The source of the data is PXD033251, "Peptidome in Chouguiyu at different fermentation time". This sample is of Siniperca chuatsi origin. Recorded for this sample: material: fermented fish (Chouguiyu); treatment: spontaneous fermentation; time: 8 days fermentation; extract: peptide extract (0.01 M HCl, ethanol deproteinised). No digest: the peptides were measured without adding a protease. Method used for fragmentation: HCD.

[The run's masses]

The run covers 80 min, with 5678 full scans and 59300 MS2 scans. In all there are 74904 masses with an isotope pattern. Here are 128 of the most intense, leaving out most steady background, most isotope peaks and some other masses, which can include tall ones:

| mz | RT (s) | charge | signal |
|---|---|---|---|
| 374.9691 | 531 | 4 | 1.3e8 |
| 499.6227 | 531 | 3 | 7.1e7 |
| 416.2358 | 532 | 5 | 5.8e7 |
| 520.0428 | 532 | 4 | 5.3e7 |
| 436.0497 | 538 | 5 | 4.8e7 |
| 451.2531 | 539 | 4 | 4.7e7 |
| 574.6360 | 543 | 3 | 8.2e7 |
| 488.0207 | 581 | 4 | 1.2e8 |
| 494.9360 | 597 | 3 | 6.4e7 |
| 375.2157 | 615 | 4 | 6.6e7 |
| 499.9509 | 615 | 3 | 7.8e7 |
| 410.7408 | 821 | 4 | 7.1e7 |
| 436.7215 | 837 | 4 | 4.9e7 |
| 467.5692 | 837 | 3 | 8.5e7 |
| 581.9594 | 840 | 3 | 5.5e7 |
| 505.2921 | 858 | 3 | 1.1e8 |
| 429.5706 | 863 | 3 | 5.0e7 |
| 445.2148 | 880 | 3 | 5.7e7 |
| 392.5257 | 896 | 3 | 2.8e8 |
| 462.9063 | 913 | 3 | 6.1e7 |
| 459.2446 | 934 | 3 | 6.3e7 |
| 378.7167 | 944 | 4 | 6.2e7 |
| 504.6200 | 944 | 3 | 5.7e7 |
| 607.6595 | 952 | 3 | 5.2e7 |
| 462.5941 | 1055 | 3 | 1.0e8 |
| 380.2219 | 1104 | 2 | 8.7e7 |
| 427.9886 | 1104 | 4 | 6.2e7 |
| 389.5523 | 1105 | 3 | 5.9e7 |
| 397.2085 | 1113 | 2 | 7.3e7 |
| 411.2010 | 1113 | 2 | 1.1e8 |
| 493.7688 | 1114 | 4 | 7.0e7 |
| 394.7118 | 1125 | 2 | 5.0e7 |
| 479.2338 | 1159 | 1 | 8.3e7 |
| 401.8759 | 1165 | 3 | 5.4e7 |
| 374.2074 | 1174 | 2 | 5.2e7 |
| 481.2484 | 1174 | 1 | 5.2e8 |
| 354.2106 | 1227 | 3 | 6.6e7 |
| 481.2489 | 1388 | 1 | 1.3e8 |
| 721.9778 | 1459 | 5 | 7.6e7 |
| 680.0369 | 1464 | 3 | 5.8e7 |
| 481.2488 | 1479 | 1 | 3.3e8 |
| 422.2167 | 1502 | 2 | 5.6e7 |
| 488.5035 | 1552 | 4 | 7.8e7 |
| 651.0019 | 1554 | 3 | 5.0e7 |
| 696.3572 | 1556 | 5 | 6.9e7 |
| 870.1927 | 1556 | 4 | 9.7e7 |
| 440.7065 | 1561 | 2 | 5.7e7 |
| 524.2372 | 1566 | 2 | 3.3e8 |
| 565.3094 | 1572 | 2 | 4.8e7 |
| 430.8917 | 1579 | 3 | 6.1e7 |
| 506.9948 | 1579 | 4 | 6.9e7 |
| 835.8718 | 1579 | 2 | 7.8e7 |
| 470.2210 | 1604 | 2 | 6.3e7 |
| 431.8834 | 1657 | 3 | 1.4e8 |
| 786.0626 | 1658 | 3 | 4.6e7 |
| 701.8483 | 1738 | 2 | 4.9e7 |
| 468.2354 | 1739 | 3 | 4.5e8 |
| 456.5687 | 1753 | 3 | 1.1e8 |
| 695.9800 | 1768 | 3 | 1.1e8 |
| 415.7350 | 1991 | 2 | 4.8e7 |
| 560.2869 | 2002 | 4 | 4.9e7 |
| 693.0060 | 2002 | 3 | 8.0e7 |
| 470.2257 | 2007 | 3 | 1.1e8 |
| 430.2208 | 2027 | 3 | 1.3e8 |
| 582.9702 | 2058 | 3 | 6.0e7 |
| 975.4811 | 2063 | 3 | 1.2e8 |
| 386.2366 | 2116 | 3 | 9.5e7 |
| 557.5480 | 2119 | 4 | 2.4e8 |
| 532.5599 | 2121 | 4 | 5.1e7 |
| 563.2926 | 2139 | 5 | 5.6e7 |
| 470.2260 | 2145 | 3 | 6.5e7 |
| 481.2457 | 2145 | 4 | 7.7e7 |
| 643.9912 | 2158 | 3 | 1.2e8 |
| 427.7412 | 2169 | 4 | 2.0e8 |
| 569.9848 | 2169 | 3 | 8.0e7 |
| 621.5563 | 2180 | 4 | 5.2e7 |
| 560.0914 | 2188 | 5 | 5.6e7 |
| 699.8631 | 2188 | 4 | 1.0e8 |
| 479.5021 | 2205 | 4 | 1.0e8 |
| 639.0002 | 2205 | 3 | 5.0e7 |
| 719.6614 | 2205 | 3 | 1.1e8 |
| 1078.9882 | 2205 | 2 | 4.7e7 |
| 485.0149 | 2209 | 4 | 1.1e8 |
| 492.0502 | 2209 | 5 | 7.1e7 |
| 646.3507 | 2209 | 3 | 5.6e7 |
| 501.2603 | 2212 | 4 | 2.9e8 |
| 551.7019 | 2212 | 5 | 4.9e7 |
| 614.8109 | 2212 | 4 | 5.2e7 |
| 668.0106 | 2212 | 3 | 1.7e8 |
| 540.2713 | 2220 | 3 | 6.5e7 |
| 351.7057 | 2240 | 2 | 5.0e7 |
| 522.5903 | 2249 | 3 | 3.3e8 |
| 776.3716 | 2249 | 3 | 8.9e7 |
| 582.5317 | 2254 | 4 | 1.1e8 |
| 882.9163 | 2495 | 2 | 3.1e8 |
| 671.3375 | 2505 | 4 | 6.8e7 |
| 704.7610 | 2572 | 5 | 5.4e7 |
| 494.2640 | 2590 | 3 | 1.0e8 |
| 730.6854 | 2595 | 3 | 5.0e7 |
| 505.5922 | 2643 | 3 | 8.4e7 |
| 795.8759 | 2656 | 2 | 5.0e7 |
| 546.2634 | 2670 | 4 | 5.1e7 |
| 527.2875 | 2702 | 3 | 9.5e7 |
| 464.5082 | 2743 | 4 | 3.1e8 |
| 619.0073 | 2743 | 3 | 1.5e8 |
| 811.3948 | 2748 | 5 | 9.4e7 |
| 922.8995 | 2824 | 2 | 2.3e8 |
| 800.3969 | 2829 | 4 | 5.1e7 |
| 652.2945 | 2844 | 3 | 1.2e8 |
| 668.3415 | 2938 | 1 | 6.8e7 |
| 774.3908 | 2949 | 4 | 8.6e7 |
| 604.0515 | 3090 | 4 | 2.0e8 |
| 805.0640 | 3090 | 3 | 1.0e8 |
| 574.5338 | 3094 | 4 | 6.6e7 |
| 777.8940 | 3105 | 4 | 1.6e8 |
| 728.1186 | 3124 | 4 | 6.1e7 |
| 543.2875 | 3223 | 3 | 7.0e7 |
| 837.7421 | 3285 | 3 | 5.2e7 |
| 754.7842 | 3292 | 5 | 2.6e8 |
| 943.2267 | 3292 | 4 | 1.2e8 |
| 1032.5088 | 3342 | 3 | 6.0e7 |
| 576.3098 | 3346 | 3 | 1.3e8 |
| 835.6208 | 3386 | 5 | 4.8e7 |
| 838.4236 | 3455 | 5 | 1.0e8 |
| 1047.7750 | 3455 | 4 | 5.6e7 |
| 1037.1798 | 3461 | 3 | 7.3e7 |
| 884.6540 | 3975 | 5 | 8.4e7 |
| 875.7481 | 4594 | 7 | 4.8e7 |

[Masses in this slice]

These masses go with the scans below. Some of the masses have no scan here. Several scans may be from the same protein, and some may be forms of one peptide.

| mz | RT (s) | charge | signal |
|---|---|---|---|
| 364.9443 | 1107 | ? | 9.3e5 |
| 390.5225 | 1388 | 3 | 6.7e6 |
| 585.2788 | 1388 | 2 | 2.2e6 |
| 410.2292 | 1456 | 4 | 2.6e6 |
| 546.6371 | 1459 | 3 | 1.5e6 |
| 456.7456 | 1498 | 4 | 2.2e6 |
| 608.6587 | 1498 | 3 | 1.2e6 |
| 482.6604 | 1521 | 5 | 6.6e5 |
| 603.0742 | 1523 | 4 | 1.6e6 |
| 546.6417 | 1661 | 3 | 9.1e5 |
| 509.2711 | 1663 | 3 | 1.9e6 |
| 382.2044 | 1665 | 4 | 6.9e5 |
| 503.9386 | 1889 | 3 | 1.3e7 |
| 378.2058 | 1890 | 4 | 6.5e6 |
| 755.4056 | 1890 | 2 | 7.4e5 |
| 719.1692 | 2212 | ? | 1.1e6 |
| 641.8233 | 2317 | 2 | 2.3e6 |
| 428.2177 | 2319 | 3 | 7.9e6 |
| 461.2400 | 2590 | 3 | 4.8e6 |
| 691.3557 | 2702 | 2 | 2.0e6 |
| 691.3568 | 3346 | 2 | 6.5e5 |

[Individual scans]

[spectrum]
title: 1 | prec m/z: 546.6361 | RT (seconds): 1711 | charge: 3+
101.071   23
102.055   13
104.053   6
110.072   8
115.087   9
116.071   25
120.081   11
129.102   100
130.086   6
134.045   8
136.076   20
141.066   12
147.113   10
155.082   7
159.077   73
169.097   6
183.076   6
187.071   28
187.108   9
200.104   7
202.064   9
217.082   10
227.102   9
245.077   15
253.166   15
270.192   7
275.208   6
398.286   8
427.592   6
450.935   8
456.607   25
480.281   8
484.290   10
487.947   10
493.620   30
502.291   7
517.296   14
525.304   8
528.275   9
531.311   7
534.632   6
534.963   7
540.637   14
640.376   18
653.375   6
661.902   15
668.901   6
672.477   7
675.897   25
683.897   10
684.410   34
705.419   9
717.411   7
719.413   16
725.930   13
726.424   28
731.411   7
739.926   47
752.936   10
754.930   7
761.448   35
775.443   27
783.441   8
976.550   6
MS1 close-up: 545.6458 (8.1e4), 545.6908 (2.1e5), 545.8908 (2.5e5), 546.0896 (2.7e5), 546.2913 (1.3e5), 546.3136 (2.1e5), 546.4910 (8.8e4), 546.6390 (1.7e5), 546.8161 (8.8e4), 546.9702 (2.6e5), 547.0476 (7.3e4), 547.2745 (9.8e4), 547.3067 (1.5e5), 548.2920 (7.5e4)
Sequence: DADEMYLKGKLVKK 0.90
Marked peaks:
102.055	immonium E
104.053	immonium M
129.102	y1-H2O
130.086	y1-NH3
136.076	immonium Y
147.113	y1
159.077	a2
187.071	b2
275.208	y2
540.637	precursor-H2O+++
668.901	y11++
672.477	y6
717.411	y12-H2O++
726.424	y12++
752.936	y13-H2O++

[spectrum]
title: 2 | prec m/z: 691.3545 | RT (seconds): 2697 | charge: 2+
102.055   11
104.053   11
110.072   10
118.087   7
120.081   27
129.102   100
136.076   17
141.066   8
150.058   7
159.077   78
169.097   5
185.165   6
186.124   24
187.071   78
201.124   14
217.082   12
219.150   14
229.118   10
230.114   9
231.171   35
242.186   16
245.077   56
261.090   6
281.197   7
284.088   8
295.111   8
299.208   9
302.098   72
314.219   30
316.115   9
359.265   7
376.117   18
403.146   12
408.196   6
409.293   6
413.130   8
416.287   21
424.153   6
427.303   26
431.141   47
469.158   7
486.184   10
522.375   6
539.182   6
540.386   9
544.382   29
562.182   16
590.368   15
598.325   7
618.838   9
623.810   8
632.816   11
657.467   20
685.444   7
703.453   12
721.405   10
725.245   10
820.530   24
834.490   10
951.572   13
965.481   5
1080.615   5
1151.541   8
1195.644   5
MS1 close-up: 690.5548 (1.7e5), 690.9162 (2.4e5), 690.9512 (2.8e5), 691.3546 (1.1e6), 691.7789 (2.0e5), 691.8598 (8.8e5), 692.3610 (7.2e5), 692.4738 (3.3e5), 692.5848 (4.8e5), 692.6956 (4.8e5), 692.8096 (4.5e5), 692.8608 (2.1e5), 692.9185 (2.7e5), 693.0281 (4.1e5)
Against scan 1, this peptide measures about 256.19 Da lighter. Shared peaks include that scan's b2. Shifted by that mass, divided by the ion's charge: scan 1's y6 to 416.287 (y4 here), y12++ to 598.325 (y10++ here).
Sequence: DADEMYLKGKLV 0.99
Marked peaks:
102.055	immonium E
104.053	immonium M
118.087	y1
136.076	immonium Y
159.077	a2
186.124	int(KG)
187.071	b2
217.082	int(DE-CO)
231.171	y2
242.186	int(LK)
245.077	int(DE)
261.090	int(EM)
284.088	b3-H2O
295.111	int(MY)
299.208	int(LKG)
302.098	b3
314.219	int(KGK)
316.115	int(ADE)
359.265	y3
376.117	int(DEM)
403.146	a4
408.196	int(MYL)
413.130	b4-H2O
416.287	y4
424.153	int(EMY)
427.303	int(LKGK)
431.141	b4
539.182	int(DEMY)
544.382	y5
562.182	b5
598.325	y10++
623.810	b11-H2O++
632.816	b11++
657.467	y6
725.245	b6
820.530	y7
951.572	y8
1080.615	y9
1151.541	b10
1195.644	y10

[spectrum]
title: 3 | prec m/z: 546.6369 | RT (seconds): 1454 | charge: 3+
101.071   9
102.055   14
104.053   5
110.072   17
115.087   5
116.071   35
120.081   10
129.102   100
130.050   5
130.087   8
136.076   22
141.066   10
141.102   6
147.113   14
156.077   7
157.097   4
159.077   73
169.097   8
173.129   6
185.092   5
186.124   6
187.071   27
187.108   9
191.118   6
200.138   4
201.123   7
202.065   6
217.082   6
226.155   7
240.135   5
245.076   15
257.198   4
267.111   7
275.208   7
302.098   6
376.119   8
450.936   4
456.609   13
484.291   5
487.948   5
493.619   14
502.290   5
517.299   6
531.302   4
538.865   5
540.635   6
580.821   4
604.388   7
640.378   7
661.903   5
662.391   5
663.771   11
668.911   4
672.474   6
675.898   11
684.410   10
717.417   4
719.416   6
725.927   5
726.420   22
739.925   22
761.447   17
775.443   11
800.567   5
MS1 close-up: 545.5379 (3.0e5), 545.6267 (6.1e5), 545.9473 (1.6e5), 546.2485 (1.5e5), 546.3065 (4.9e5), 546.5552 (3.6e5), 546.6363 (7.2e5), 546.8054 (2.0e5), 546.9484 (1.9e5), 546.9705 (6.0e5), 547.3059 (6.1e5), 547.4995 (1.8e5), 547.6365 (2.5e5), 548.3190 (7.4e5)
Same precursor as scan 1, but 4 min earlier. Recurring here: scan 1's b2, y1, y2, y6, y11++ and y12++.
Sequence: DADEMYLKGKLVKK 0.99
Marked peaks:
102.055	immonium E
104.053	immonium M
129.102	y1-H2O
130.087	y1-NH3
136.076	immonium Y
147.113	y1
159.077	a2
187.071	b2
257.198	y2-H2O
275.208	y2
302.098	b3
376.119	int(DEM)
538.865	y9++
540.635	precursor-H2O+++
604.388	y10++
668.911	y11++
672.474	y6
717.417	y12-H2O++
726.420	y12++
800.567	y7

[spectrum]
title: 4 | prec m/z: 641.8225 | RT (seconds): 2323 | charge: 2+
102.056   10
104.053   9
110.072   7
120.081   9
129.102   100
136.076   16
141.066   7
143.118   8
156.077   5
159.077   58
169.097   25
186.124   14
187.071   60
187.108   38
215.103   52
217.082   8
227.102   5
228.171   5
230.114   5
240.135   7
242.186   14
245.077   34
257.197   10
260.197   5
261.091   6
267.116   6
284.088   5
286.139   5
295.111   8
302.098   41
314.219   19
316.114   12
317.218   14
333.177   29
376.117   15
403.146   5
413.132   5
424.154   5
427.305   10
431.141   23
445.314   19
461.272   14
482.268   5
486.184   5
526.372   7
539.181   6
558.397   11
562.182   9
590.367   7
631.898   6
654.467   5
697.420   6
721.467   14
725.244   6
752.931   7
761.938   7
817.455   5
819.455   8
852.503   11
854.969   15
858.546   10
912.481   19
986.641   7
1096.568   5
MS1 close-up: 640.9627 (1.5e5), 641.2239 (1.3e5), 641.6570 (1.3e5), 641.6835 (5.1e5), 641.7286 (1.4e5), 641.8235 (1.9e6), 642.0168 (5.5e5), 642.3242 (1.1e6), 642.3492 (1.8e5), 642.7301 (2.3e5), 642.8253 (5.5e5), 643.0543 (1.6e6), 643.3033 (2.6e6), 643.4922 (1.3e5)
Relative to scan 2, this peptide measures about 99.06 Da lighter. Recurring here: that scan's b2, b3, b4, b5 and b6. Shifted by that mass: scan 2's y3 to 260.197 (y2 here), y4 to 317.218 (y3 here), y5 to 445.314 (y4 here), y6 to 558.397 (y5 here), y7 to 721.467 (y6 here).
Sequence: DADEMYLKGKL 0.99
Marked peaks:
102.056	immonium E
104.053	immonium M
136.076	immonium Y
159.077	a2
187.071	b2
242.186	y2-H2O
260.197	y2
284.088	b3-H2O
302.098	b3
314.219	int(KGK)
316.114	int(ADE)
317.218	y3
376.117	int(DEM)
403.146	a4
413.132	b4-H2O
424.154	int(EMY)
427.305	y4-H2O
431.141	b4
445.314	y4
482.268	y8-H2O++
539.181	int(DEMY)
558.397	y5
562.182	b5
721.467	y6
725.244	b6
852.503	y7
1096.568	y9

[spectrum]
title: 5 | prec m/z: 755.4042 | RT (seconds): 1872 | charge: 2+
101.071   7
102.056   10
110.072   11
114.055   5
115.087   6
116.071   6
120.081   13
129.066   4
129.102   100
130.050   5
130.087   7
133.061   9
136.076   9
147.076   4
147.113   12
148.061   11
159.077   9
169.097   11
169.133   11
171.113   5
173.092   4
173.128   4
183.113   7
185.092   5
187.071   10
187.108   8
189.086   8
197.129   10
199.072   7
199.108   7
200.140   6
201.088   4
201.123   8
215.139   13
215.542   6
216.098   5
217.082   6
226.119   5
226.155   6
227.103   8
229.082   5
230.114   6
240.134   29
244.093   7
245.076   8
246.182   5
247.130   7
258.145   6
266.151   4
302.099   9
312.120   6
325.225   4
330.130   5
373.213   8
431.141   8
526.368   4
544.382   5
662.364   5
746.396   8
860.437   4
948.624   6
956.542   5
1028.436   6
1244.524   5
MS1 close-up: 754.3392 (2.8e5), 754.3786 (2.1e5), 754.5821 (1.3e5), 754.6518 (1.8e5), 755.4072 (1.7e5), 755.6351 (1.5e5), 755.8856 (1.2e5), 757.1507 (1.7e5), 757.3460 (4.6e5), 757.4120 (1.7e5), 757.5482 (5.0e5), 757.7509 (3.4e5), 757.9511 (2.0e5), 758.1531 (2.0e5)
Against scan 1, the neutral mass is about 128.09 Da lighter. The peaks in common include that scan's b2 and y1. Shifted by that mass: scan 1's y6 to 544.382 (y5 here).
Sequence: DADEMYLKGKLVK 0.99
Marked peaks:
102.056	immonium E
129.102	y1-H2O
130.087	y1-NH3
136.076	immonium Y
147.113	y1
159.077	a2
187.071	b2
246.182	y2
302.099	b3
431.141	b4
544.382	y5
746.396	precursor-H2O++
948.624	y8

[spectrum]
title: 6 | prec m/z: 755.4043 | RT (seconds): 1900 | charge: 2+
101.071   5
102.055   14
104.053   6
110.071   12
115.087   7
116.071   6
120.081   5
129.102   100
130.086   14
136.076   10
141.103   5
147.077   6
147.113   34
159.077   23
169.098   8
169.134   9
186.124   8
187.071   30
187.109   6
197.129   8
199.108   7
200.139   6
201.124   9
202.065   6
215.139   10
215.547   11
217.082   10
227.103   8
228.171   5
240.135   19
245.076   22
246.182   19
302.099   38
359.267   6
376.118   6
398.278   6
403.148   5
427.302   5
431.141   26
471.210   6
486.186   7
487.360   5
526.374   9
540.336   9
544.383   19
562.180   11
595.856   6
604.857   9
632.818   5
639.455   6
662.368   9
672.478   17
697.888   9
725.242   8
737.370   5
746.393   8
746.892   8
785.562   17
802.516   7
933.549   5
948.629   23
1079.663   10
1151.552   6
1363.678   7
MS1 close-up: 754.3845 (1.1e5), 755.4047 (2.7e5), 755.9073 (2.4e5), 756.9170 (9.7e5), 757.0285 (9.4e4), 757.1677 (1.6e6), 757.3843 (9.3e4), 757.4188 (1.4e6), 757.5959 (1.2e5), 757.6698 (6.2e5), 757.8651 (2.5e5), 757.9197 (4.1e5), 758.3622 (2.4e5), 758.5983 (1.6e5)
The same precursor as scan 5 and at about the same time. Recurring here: scan 5's b2, b3, b4, y1, y2, y5 and y8.
Sequence: DADEMYLKGKLVK 0.99
Marked peaks:
102.055	immonium E
104.053	immonium M
129.102	y1-H2O
130.086	y1-NH3
136.076	immonium Y
147.113	y1
159.077	a2
186.124	int(KG)
187.071	b2
217.082	int(DE-CO)
228.171	y2-H2O
245.076	int(DE)
246.182	y2
302.099	b3
359.267	y3
376.118	int(DEM)
398.278	int(GKLV)
403.148	a4
427.302	int(LKGK)
431.141	b4
487.360	y4
540.336	y9++
544.383	y5
562.180	b5
595.856	y10-H2O++
604.857	y10++
632.818	b11++
662.368	y11++
672.478	y6
697.888	y12++
725.242	b6
746.393	precursor-H2O++
746.892	precursor-NH3++
785.562	y7
948.629	y8
1079.663	y9
1151.552	b10
1363.678	b12

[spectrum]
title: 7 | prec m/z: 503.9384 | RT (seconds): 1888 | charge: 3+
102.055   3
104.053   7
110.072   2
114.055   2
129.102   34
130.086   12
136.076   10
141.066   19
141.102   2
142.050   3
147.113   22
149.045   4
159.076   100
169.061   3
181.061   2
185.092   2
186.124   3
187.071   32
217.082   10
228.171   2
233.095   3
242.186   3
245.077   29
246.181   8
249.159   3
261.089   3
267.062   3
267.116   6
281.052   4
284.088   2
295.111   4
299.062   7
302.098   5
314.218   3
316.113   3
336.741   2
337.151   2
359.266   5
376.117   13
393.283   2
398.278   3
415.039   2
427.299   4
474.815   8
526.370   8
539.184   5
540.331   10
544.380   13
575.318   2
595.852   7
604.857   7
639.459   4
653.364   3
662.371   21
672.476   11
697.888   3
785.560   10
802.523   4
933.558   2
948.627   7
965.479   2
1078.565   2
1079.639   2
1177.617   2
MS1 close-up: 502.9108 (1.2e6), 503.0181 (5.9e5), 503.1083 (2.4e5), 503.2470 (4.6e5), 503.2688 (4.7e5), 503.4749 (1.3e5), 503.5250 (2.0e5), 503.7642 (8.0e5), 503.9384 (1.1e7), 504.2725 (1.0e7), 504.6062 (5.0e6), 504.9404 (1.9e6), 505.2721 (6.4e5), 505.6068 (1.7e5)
Same neutral mass as scan 5, at another charge and at about the same time. Recurring here: scan 5's b2, b3, y1, y2, y5 and y8.
Sequence: DADEMYLKGKLVK 0.99
Marked peaks:
102.055	immonium E
104.053	immonium M
129.102	y1-H2O
130.086	y1-NH3
136.076	immonium Y
147.113	y1
159.076	a2
169.061	b2-H2O
186.124	int(KG)
187.071	b2
217.082	int(DE-CO)
228.171	y2-H2O
233.095	int(EM-CO)
242.186	int(LK)
245.077	int(DE)
246.181	y2
261.089	int(EM)
267.116	int(MY-CO)
284.088	b3-H2O
295.111	int(MY)
302.098	b3
314.218	int(KGK)
316.113	int(ADE)
336.741	y6++
359.266	y3
376.117	int(DEM)
393.283	y7++
398.278	int(GKLV)
427.299	int(LKGK)
474.815	y8++
539.184	int(DEMY)
540.331	y9++
544.380	y5
595.852	y10-H2O++
604.857	y10++
653.364	y11-H2O++
662.371	y11++
672.476	y6
697.888	y12++
785.560	y7
948.627	y8

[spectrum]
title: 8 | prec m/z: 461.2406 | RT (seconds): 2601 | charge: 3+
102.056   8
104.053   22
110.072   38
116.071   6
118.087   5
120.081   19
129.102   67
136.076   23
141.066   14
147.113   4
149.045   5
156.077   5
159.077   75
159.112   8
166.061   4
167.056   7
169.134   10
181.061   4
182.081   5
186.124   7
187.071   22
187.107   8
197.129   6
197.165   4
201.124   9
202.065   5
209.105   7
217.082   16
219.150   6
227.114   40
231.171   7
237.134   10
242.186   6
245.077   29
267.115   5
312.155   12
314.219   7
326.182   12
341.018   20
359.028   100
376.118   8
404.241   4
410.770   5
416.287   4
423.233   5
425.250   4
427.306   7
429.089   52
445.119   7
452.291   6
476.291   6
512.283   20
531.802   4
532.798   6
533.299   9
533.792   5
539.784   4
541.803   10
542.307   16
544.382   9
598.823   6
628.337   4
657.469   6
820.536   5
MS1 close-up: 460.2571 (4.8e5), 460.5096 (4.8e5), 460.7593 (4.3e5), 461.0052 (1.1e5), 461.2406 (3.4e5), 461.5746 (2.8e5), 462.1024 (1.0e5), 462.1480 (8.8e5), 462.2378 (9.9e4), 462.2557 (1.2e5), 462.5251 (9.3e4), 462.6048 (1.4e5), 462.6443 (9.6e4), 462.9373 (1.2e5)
The same neutral mass as scan 2, at another charge, but 2 min earlier. Recurring here: scan 2's b2, y1, y2, y4, y5, y6 and y7.
Sequence: DADEMYLKGKLV 0.99
Marked peaks:
102.056	immonium E
104.053	immonium M
118.087	y1
136.076	immonium Y
159.077	a2
187.071	b2
231.171	y2
314.219	int(KGK)
376.118	int(DEM)
410.770	y7++
416.287	y4
427.306	int(LKGK)
476.291	y8++
531.802	y9-H2O++
544.382	y5
657.469	y6
820.536	y7

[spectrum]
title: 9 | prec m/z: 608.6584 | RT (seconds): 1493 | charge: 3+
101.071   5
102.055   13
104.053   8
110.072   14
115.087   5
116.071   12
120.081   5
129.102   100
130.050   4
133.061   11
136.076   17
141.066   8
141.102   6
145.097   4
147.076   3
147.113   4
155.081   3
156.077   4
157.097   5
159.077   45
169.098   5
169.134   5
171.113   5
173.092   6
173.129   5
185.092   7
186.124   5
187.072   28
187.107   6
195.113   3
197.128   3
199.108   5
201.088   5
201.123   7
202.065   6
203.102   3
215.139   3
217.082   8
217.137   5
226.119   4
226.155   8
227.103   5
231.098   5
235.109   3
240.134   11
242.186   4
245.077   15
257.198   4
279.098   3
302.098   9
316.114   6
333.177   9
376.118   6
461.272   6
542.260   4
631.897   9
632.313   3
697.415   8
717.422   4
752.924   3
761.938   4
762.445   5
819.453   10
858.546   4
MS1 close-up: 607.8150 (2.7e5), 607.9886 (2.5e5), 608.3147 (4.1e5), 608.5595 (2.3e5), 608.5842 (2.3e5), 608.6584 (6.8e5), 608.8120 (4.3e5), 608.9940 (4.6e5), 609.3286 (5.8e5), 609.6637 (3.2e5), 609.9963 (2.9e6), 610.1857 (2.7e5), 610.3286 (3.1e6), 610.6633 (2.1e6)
Relative to scan 3, this peptide measures about 186.06 Da heavier. The peaks in common include scan 3's b2 and b3. Moved by the same mass, divided by the ion's charge: scan 3's y1 to 333.177 (y3 here), y2 to 461.272 (y4 here), y6 to 858.546 (y8 here), y9++ to 631.897 (y11++ here), y10++ to 697.415 (y12++ here).
Sequence: DADEMYLKGKLVKKEG 0.90
Marked peaks:
102.055	immonium E
104.053	immonium M
136.076	immonium Y
159.077	a2
187.072	b2
302.098	b3
316.114	int(ADE)
333.177	y3
376.118	int(DEM)
461.272	y4
631.897	y11++
697.415	y12++
752.924	y13-H2O++
761.938	y13++
762.445	y13++ isotope
819.453	y14++
858.546	y8

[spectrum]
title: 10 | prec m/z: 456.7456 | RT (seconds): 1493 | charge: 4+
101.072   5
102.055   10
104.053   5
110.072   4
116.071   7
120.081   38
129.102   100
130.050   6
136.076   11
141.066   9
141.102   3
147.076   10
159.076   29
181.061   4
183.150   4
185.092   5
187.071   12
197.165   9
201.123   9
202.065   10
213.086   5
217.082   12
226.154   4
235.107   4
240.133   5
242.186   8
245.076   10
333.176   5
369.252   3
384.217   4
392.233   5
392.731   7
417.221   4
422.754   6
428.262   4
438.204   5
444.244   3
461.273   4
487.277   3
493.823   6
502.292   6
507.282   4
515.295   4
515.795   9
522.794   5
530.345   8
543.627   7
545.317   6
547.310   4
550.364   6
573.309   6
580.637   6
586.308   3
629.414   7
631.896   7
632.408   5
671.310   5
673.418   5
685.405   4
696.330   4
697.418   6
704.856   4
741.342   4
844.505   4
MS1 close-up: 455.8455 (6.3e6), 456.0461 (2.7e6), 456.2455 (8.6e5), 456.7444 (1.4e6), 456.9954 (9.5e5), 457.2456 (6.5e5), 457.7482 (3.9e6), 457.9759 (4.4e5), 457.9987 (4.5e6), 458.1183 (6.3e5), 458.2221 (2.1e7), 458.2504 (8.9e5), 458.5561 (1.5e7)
The same neutral mass as scan 9, at another charge and at about the same time. The peaks in common include scan 9's b2, y3, y4, y11++ and y12++.
Sequence: DADEMYLKGKLVKKEG 0.99
Marked peaks:
102.055	immonium E
104.053	immonium M
136.076	immonium Y
159.076	a2
187.071	b2
333.176	y3
444.244	y4-NH3
461.273	y4
493.823	y9++
550.364	y10++
631.896	y11++
697.418	y12++

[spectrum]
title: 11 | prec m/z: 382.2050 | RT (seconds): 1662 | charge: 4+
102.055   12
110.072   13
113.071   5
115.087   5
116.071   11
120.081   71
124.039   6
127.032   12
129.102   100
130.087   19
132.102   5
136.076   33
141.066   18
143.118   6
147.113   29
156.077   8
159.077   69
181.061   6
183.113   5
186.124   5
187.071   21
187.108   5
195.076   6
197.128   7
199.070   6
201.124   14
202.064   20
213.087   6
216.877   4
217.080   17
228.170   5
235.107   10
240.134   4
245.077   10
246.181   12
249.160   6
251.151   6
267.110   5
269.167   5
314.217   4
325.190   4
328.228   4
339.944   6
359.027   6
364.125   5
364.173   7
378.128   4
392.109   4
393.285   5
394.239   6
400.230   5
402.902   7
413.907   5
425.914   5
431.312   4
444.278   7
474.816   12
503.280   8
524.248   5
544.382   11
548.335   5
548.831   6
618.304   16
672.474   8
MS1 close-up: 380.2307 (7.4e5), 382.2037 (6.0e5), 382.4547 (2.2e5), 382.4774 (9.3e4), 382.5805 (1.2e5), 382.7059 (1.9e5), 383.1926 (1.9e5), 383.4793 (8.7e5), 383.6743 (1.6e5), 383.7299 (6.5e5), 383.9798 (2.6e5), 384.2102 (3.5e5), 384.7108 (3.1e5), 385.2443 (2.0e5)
Compared with scan 6, the neutral mass is about 16.00 Da heavier. Shared peaks include scan 6's b2, y1, y2, y5 and y6. Moved by the same mass, divided by the ion's charge: that scan's y9++ to 548.335.
Sequence: DADEM(+15.99)YLKGKLVK 0.99
Marked peaks:
102.055	immonium E
129.102	y1-H2O
130.087	y1-NH3
136.076	immonium Y
147.113	y1
159.077	a2
187.071	b2
228.170	y2-H2O
246.181	y2
314.217	int(KGK)
328.228	y6-NH3++
392.109	int(DEM(+15.99))
393.285	y7++
474.816	y8++
544.382	y5
548.335	y9++
672.474	y6

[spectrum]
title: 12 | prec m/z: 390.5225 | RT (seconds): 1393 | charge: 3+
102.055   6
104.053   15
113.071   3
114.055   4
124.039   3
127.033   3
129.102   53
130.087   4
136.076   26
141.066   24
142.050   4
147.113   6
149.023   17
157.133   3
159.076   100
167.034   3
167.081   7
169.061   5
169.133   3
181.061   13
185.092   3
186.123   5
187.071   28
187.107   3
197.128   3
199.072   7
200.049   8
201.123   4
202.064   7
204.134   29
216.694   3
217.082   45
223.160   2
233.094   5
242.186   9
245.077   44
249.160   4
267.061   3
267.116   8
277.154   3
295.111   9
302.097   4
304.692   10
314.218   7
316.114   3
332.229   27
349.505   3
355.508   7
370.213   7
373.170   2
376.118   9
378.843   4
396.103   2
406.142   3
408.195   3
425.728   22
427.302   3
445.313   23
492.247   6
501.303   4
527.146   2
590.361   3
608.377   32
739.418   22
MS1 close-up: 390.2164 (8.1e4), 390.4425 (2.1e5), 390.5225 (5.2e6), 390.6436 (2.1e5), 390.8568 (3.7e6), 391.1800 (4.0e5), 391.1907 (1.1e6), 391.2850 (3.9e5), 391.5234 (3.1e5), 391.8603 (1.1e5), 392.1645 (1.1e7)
Relative to scan 4, the neutral mass is about 113.08 Da lighter. Shared peaks include scan 4's b2 and b3. Shifted by that mass: that scan's y2 to 147.113 (y1 here), y3 to 204.134 (y2 here), y4 to 332.229 (y3 here), y5 to 445.313 (y4 here), y6 to 608.377 (y5 here).
Sequence: DADEMYLKGK 0.99
Marked peaks:
102.055	immonium E
104.053	immonium M
129.102	y1-H2O
130.087	y1-NH3
136.076	immonium Y
147.113	y1
159.076	a2
169.061	b2-H2O
186.123	y2-H2O
187.071	b2
187.107	y2-NH3
204.134	y2
217.082	int(DE-CO)
223.160	y4++
242.186	int(LK)
245.077	int(DE)
249.160	int(YL-CO)
267.116	int(MY-CO)
277.154	int(YL)
295.111	int(MY)
302.097	b3
304.692	y5++
314.218	y3-H2O
316.114	int(ADE)
332.229	y3
370.213	y6++
376.118	int(DEM)
408.195	int(MYL)
425.728	y7-H2O++
427.302	y4-H2O
445.313	y4
492.247	y8++
608.377	y5
739.418	y6

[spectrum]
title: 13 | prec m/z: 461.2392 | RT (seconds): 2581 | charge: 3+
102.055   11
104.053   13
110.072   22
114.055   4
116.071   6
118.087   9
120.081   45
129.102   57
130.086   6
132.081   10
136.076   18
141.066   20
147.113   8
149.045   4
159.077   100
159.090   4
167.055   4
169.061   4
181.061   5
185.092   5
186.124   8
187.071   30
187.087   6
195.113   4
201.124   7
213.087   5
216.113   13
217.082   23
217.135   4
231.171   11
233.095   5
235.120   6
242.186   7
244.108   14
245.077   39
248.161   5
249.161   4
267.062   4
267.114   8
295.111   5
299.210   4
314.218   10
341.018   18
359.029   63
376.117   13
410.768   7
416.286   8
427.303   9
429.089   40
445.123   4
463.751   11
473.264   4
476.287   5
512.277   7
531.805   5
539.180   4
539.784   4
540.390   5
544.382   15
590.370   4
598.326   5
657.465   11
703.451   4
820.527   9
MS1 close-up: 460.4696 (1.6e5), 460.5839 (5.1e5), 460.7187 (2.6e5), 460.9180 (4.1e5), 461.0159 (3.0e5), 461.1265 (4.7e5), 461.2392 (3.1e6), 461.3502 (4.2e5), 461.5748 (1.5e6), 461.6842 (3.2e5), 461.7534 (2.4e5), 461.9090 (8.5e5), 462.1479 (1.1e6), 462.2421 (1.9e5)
Same neutral mass as scan 2, in a different charge state, but 2 min earlier. Recurring here: that scan's b2, y1, y2, y4, y5, y6, y7 and y10++.
Sequence: DADEMYLKGKLV 0.99
Marked peaks:
102.055	immonium E
104.053	immonium M
118.087	y1
136.076	immonium Y
159.077	a2
169.061	b2-H2O
187.071	b2
231.171	y2
299.210	int(LKG)
314.218	int(KGK)
376.117	int(DEM)
410.768	y7++
416.286	y4
427.303	int(LKGK)
476.287	y8++
531.805	y9-H2O++
539.180	int(DEMY)
544.382	y5
598.326	y10++
657.465	y6
820.527	y7

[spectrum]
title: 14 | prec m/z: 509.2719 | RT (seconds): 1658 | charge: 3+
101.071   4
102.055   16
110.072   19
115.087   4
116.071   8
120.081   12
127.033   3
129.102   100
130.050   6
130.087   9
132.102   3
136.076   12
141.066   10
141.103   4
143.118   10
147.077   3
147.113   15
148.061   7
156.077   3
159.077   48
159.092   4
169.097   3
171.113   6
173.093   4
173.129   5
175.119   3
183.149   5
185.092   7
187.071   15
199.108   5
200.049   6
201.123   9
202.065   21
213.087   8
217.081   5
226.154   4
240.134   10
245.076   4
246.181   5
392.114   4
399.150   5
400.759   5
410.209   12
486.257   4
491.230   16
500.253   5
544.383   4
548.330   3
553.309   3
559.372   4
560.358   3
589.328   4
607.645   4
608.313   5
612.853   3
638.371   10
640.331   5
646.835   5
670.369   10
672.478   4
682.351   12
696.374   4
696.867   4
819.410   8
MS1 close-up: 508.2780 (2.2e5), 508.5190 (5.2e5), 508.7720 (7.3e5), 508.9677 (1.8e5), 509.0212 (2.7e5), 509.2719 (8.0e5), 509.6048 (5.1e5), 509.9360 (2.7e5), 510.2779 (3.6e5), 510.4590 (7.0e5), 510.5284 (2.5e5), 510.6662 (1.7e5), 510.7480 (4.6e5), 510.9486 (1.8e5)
The same neutral mass as scan 11, at another charge and at about the same time. Shared peaks include scan 11's b2, y1, y2, y5, y6 and y9++.
Sequence: DADEM(+15.99)YLKGKLVK 0.99
Marked peaks:
102.055	immonium E
129.102	y1-H2O
130.087	y1-NH3
136.076	immonium Y
147.113	y1
159.077	a2
187.071	b2
246.181	y2
392.114	int(DEM(+15.99))
544.383	y5
548.330	y9++
612.853	y10++
638.371	y11-CH4SO++
670.369	y11++
672.478	y6

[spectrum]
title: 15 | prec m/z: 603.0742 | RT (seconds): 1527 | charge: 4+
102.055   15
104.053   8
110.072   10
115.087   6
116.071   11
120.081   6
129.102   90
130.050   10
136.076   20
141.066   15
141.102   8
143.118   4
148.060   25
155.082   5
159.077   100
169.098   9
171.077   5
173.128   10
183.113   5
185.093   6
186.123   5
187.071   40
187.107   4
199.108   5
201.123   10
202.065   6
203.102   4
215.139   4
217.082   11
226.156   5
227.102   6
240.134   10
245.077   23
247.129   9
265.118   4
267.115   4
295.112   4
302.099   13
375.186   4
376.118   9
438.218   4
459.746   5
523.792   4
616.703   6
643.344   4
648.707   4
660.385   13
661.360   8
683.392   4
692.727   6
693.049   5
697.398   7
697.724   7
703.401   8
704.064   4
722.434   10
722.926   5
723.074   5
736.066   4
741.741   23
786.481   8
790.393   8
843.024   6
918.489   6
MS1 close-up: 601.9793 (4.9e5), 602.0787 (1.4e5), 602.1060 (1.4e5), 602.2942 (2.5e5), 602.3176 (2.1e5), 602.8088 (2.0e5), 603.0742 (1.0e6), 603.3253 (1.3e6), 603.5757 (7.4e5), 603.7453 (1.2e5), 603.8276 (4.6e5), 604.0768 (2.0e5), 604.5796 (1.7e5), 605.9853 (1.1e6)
Against scan 9, the neutral mass is about 585.31 Da heavier. Shared peaks include scan 9's b2 and b3. Shifted by that mass: that scan's y3 to 918.489 (y9 here).
Sequence: DADEMYLKGKLVKKEGGKATVE 0.99
Marked peaks:
102.055	immonium E
104.053	immonium M
130.050	y1-H2O
136.076	immonium Y
148.060	y1
159.077	a2
173.128	int(TV-CO)
183.113	int(TV-H2O)
186.123	int(KG)
187.071	b2
201.123	int(TV)
217.082	int(DE-CO)
245.077	int(DE)
247.129	y2
267.115	int(MY-CO)
295.112	int(MY)
302.099	b3
376.118	int(DEM)
459.746	y9++
523.792	y10++
616.703	y17+++
643.344	y7-H2O
660.385	y18+++
661.360	y7
703.401	y19+++
722.434	y14++
741.741	y20+++
786.481	y15++
790.393	y8
843.024	y16++
918.489	y9

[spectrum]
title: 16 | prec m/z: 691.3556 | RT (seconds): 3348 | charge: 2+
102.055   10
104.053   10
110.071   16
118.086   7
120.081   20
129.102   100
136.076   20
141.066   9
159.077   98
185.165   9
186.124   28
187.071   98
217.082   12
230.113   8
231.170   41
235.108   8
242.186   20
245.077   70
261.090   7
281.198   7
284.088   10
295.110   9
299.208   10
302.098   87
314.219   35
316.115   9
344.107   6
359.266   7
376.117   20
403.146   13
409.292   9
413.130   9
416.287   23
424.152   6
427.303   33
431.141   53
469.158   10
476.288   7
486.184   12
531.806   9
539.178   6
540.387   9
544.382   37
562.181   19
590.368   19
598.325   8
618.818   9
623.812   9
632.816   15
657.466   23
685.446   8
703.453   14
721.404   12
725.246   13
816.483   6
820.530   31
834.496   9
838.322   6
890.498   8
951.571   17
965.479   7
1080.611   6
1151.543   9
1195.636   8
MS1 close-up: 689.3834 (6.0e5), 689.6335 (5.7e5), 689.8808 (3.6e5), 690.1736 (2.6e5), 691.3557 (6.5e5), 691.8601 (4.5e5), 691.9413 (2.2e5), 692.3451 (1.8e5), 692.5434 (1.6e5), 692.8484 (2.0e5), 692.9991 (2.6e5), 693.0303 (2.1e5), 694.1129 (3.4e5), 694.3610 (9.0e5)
The same neutral mass as scan 13, at another charge, but 13 min later. The peaks in common include that scan's y1, y2, y4, y5, y6, y7, y8++ and y10++.
Sequence: DADEMYLKGKLV 0.99
Marked peaks:
102.055	immonium E
104.053	immonium M
118.086	y1
136.076	immonium Y
159.077	a2
186.124	int(KG)
187.071	b2
217.082	int(DE-CO)
231.170	y2
242.186	int(LK)
245.077	int(DE)
261.090	int(EM)
284.088	b3-H2O
295.110	int(MY)
299.208	int(LKG)
302.098	b3
314.219	int(KGK)
316.115	int(ADE)
359.266	y3
376.117	int(DEM)
403.146	a4
413.130	b4-H2O
416.287	y4
424.152	int(EMY)
427.303	int(LKGK)
431.141	b4
476.288	y8++
531.806	y9-H2O++
539.178	int(DEMY)
544.382	y5
562.181	b5
598.325	y10++
623.812	b11-H2O++
632.816	b11++
657.466	y6
725.246	b6
820.530	y7
838.322	b7
951.571	y8
1080.611	y9
1151.543	b10
1195.636	y10

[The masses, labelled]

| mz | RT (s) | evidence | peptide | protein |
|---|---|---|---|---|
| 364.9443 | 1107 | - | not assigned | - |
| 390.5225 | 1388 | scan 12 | DADEMYLKGK | Fast skeletal muscle myosin heavy chain isoform 3 (G0YU50) |
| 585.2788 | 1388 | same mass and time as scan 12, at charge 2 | DADEMYLKGK | Fast skeletal muscle myosin heavy chain isoform 3 (G0YU50) |
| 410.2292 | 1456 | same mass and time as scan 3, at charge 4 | DADEMYLKGKLVKK | Fast skeletal muscle myosin heavy chain isoform 3 (G0YU50) |
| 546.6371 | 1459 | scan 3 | DADEMYLKGKLVKK | Fast skeletal muscle myosin heavy chain isoform 3 (G0YU50) |
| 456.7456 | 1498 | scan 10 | DADEMYLKGKLVKKEG | Fast skeletal muscle myosin heavy chain isoform 3 (G0YU50) |
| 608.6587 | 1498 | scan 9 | DADEMYLKGKLVKKEG | Fast skeletal muscle myosin heavy chain isoform 3 (G0YU50) |
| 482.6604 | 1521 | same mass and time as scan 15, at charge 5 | DADEMYLKGKLVKKEGGKATVE | Fast skeletal muscle myosin heavy chain isoform 3 (G0YU50) |
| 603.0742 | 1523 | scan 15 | DADEMYLKGKLVKKEGGKATVE | Fast skeletal muscle myosin heavy chain isoform 3 (G0YU50) |
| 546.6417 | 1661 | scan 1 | DADEMYLKGKLVKK | Fast skeletal muscle myosin heavy chain isoform 3 (G0YU50) |
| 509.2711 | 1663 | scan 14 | DADEM(+15.99)YLKGKLVK | Fast skeletal muscle myosin heavy chain isoform 3 (G0YU50) |
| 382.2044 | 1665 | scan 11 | DADEM(+15.99)YLKGKLVK | Fast skeletal muscle myosin heavy chain isoform 3 (G0YU50) |
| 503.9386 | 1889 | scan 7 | DADEMYLKGKLVK | Fast skeletal muscle myosin heavy chain isoform 3 (G0YU50) |
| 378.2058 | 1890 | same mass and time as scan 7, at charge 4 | DADEMYLKGKLVK | Fast skeletal muscle myosin heavy chain isoform 3 (G0YU50) |
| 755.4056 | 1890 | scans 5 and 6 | DADEMYLKGKLVK | Fast skeletal muscle myosin heavy chain isoform 3 (G0YU50) |
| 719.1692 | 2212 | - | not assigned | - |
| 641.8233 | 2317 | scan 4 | DADEMYLKGKL | Fast skeletal muscle myosin heavy chain isoform 3 (G0YU50) |
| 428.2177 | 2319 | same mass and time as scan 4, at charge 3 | DADEMYLKGKL | Fast skeletal muscle myosin heavy chain isoform 3 (G0YU50) |
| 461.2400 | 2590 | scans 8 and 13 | DADEMYLKGKLV | Fast skeletal muscle myosin heavy chain isoform 3 (G0YU50) |
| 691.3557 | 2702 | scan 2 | DADEMYLKGKLV | Fast skeletal muscle myosin heavy chain isoform 3 (G0YU50) |
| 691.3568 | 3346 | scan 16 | DADEMYLKGKLV | Fast skeletal muscle myosin heavy chain isoform 3 (G0YU50) |

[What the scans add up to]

- Scans 1, 2, 3, 4, 5, 6, 7, 8, 9, 10, 11, 12, 13, 14, 15 and 16: 7 peptides of Fast skeletal muscle myosin heavy chain isoform 3 (G0YU50, Siniperca chuatsi). These scans cover residues 42-63 of its 1937 residues.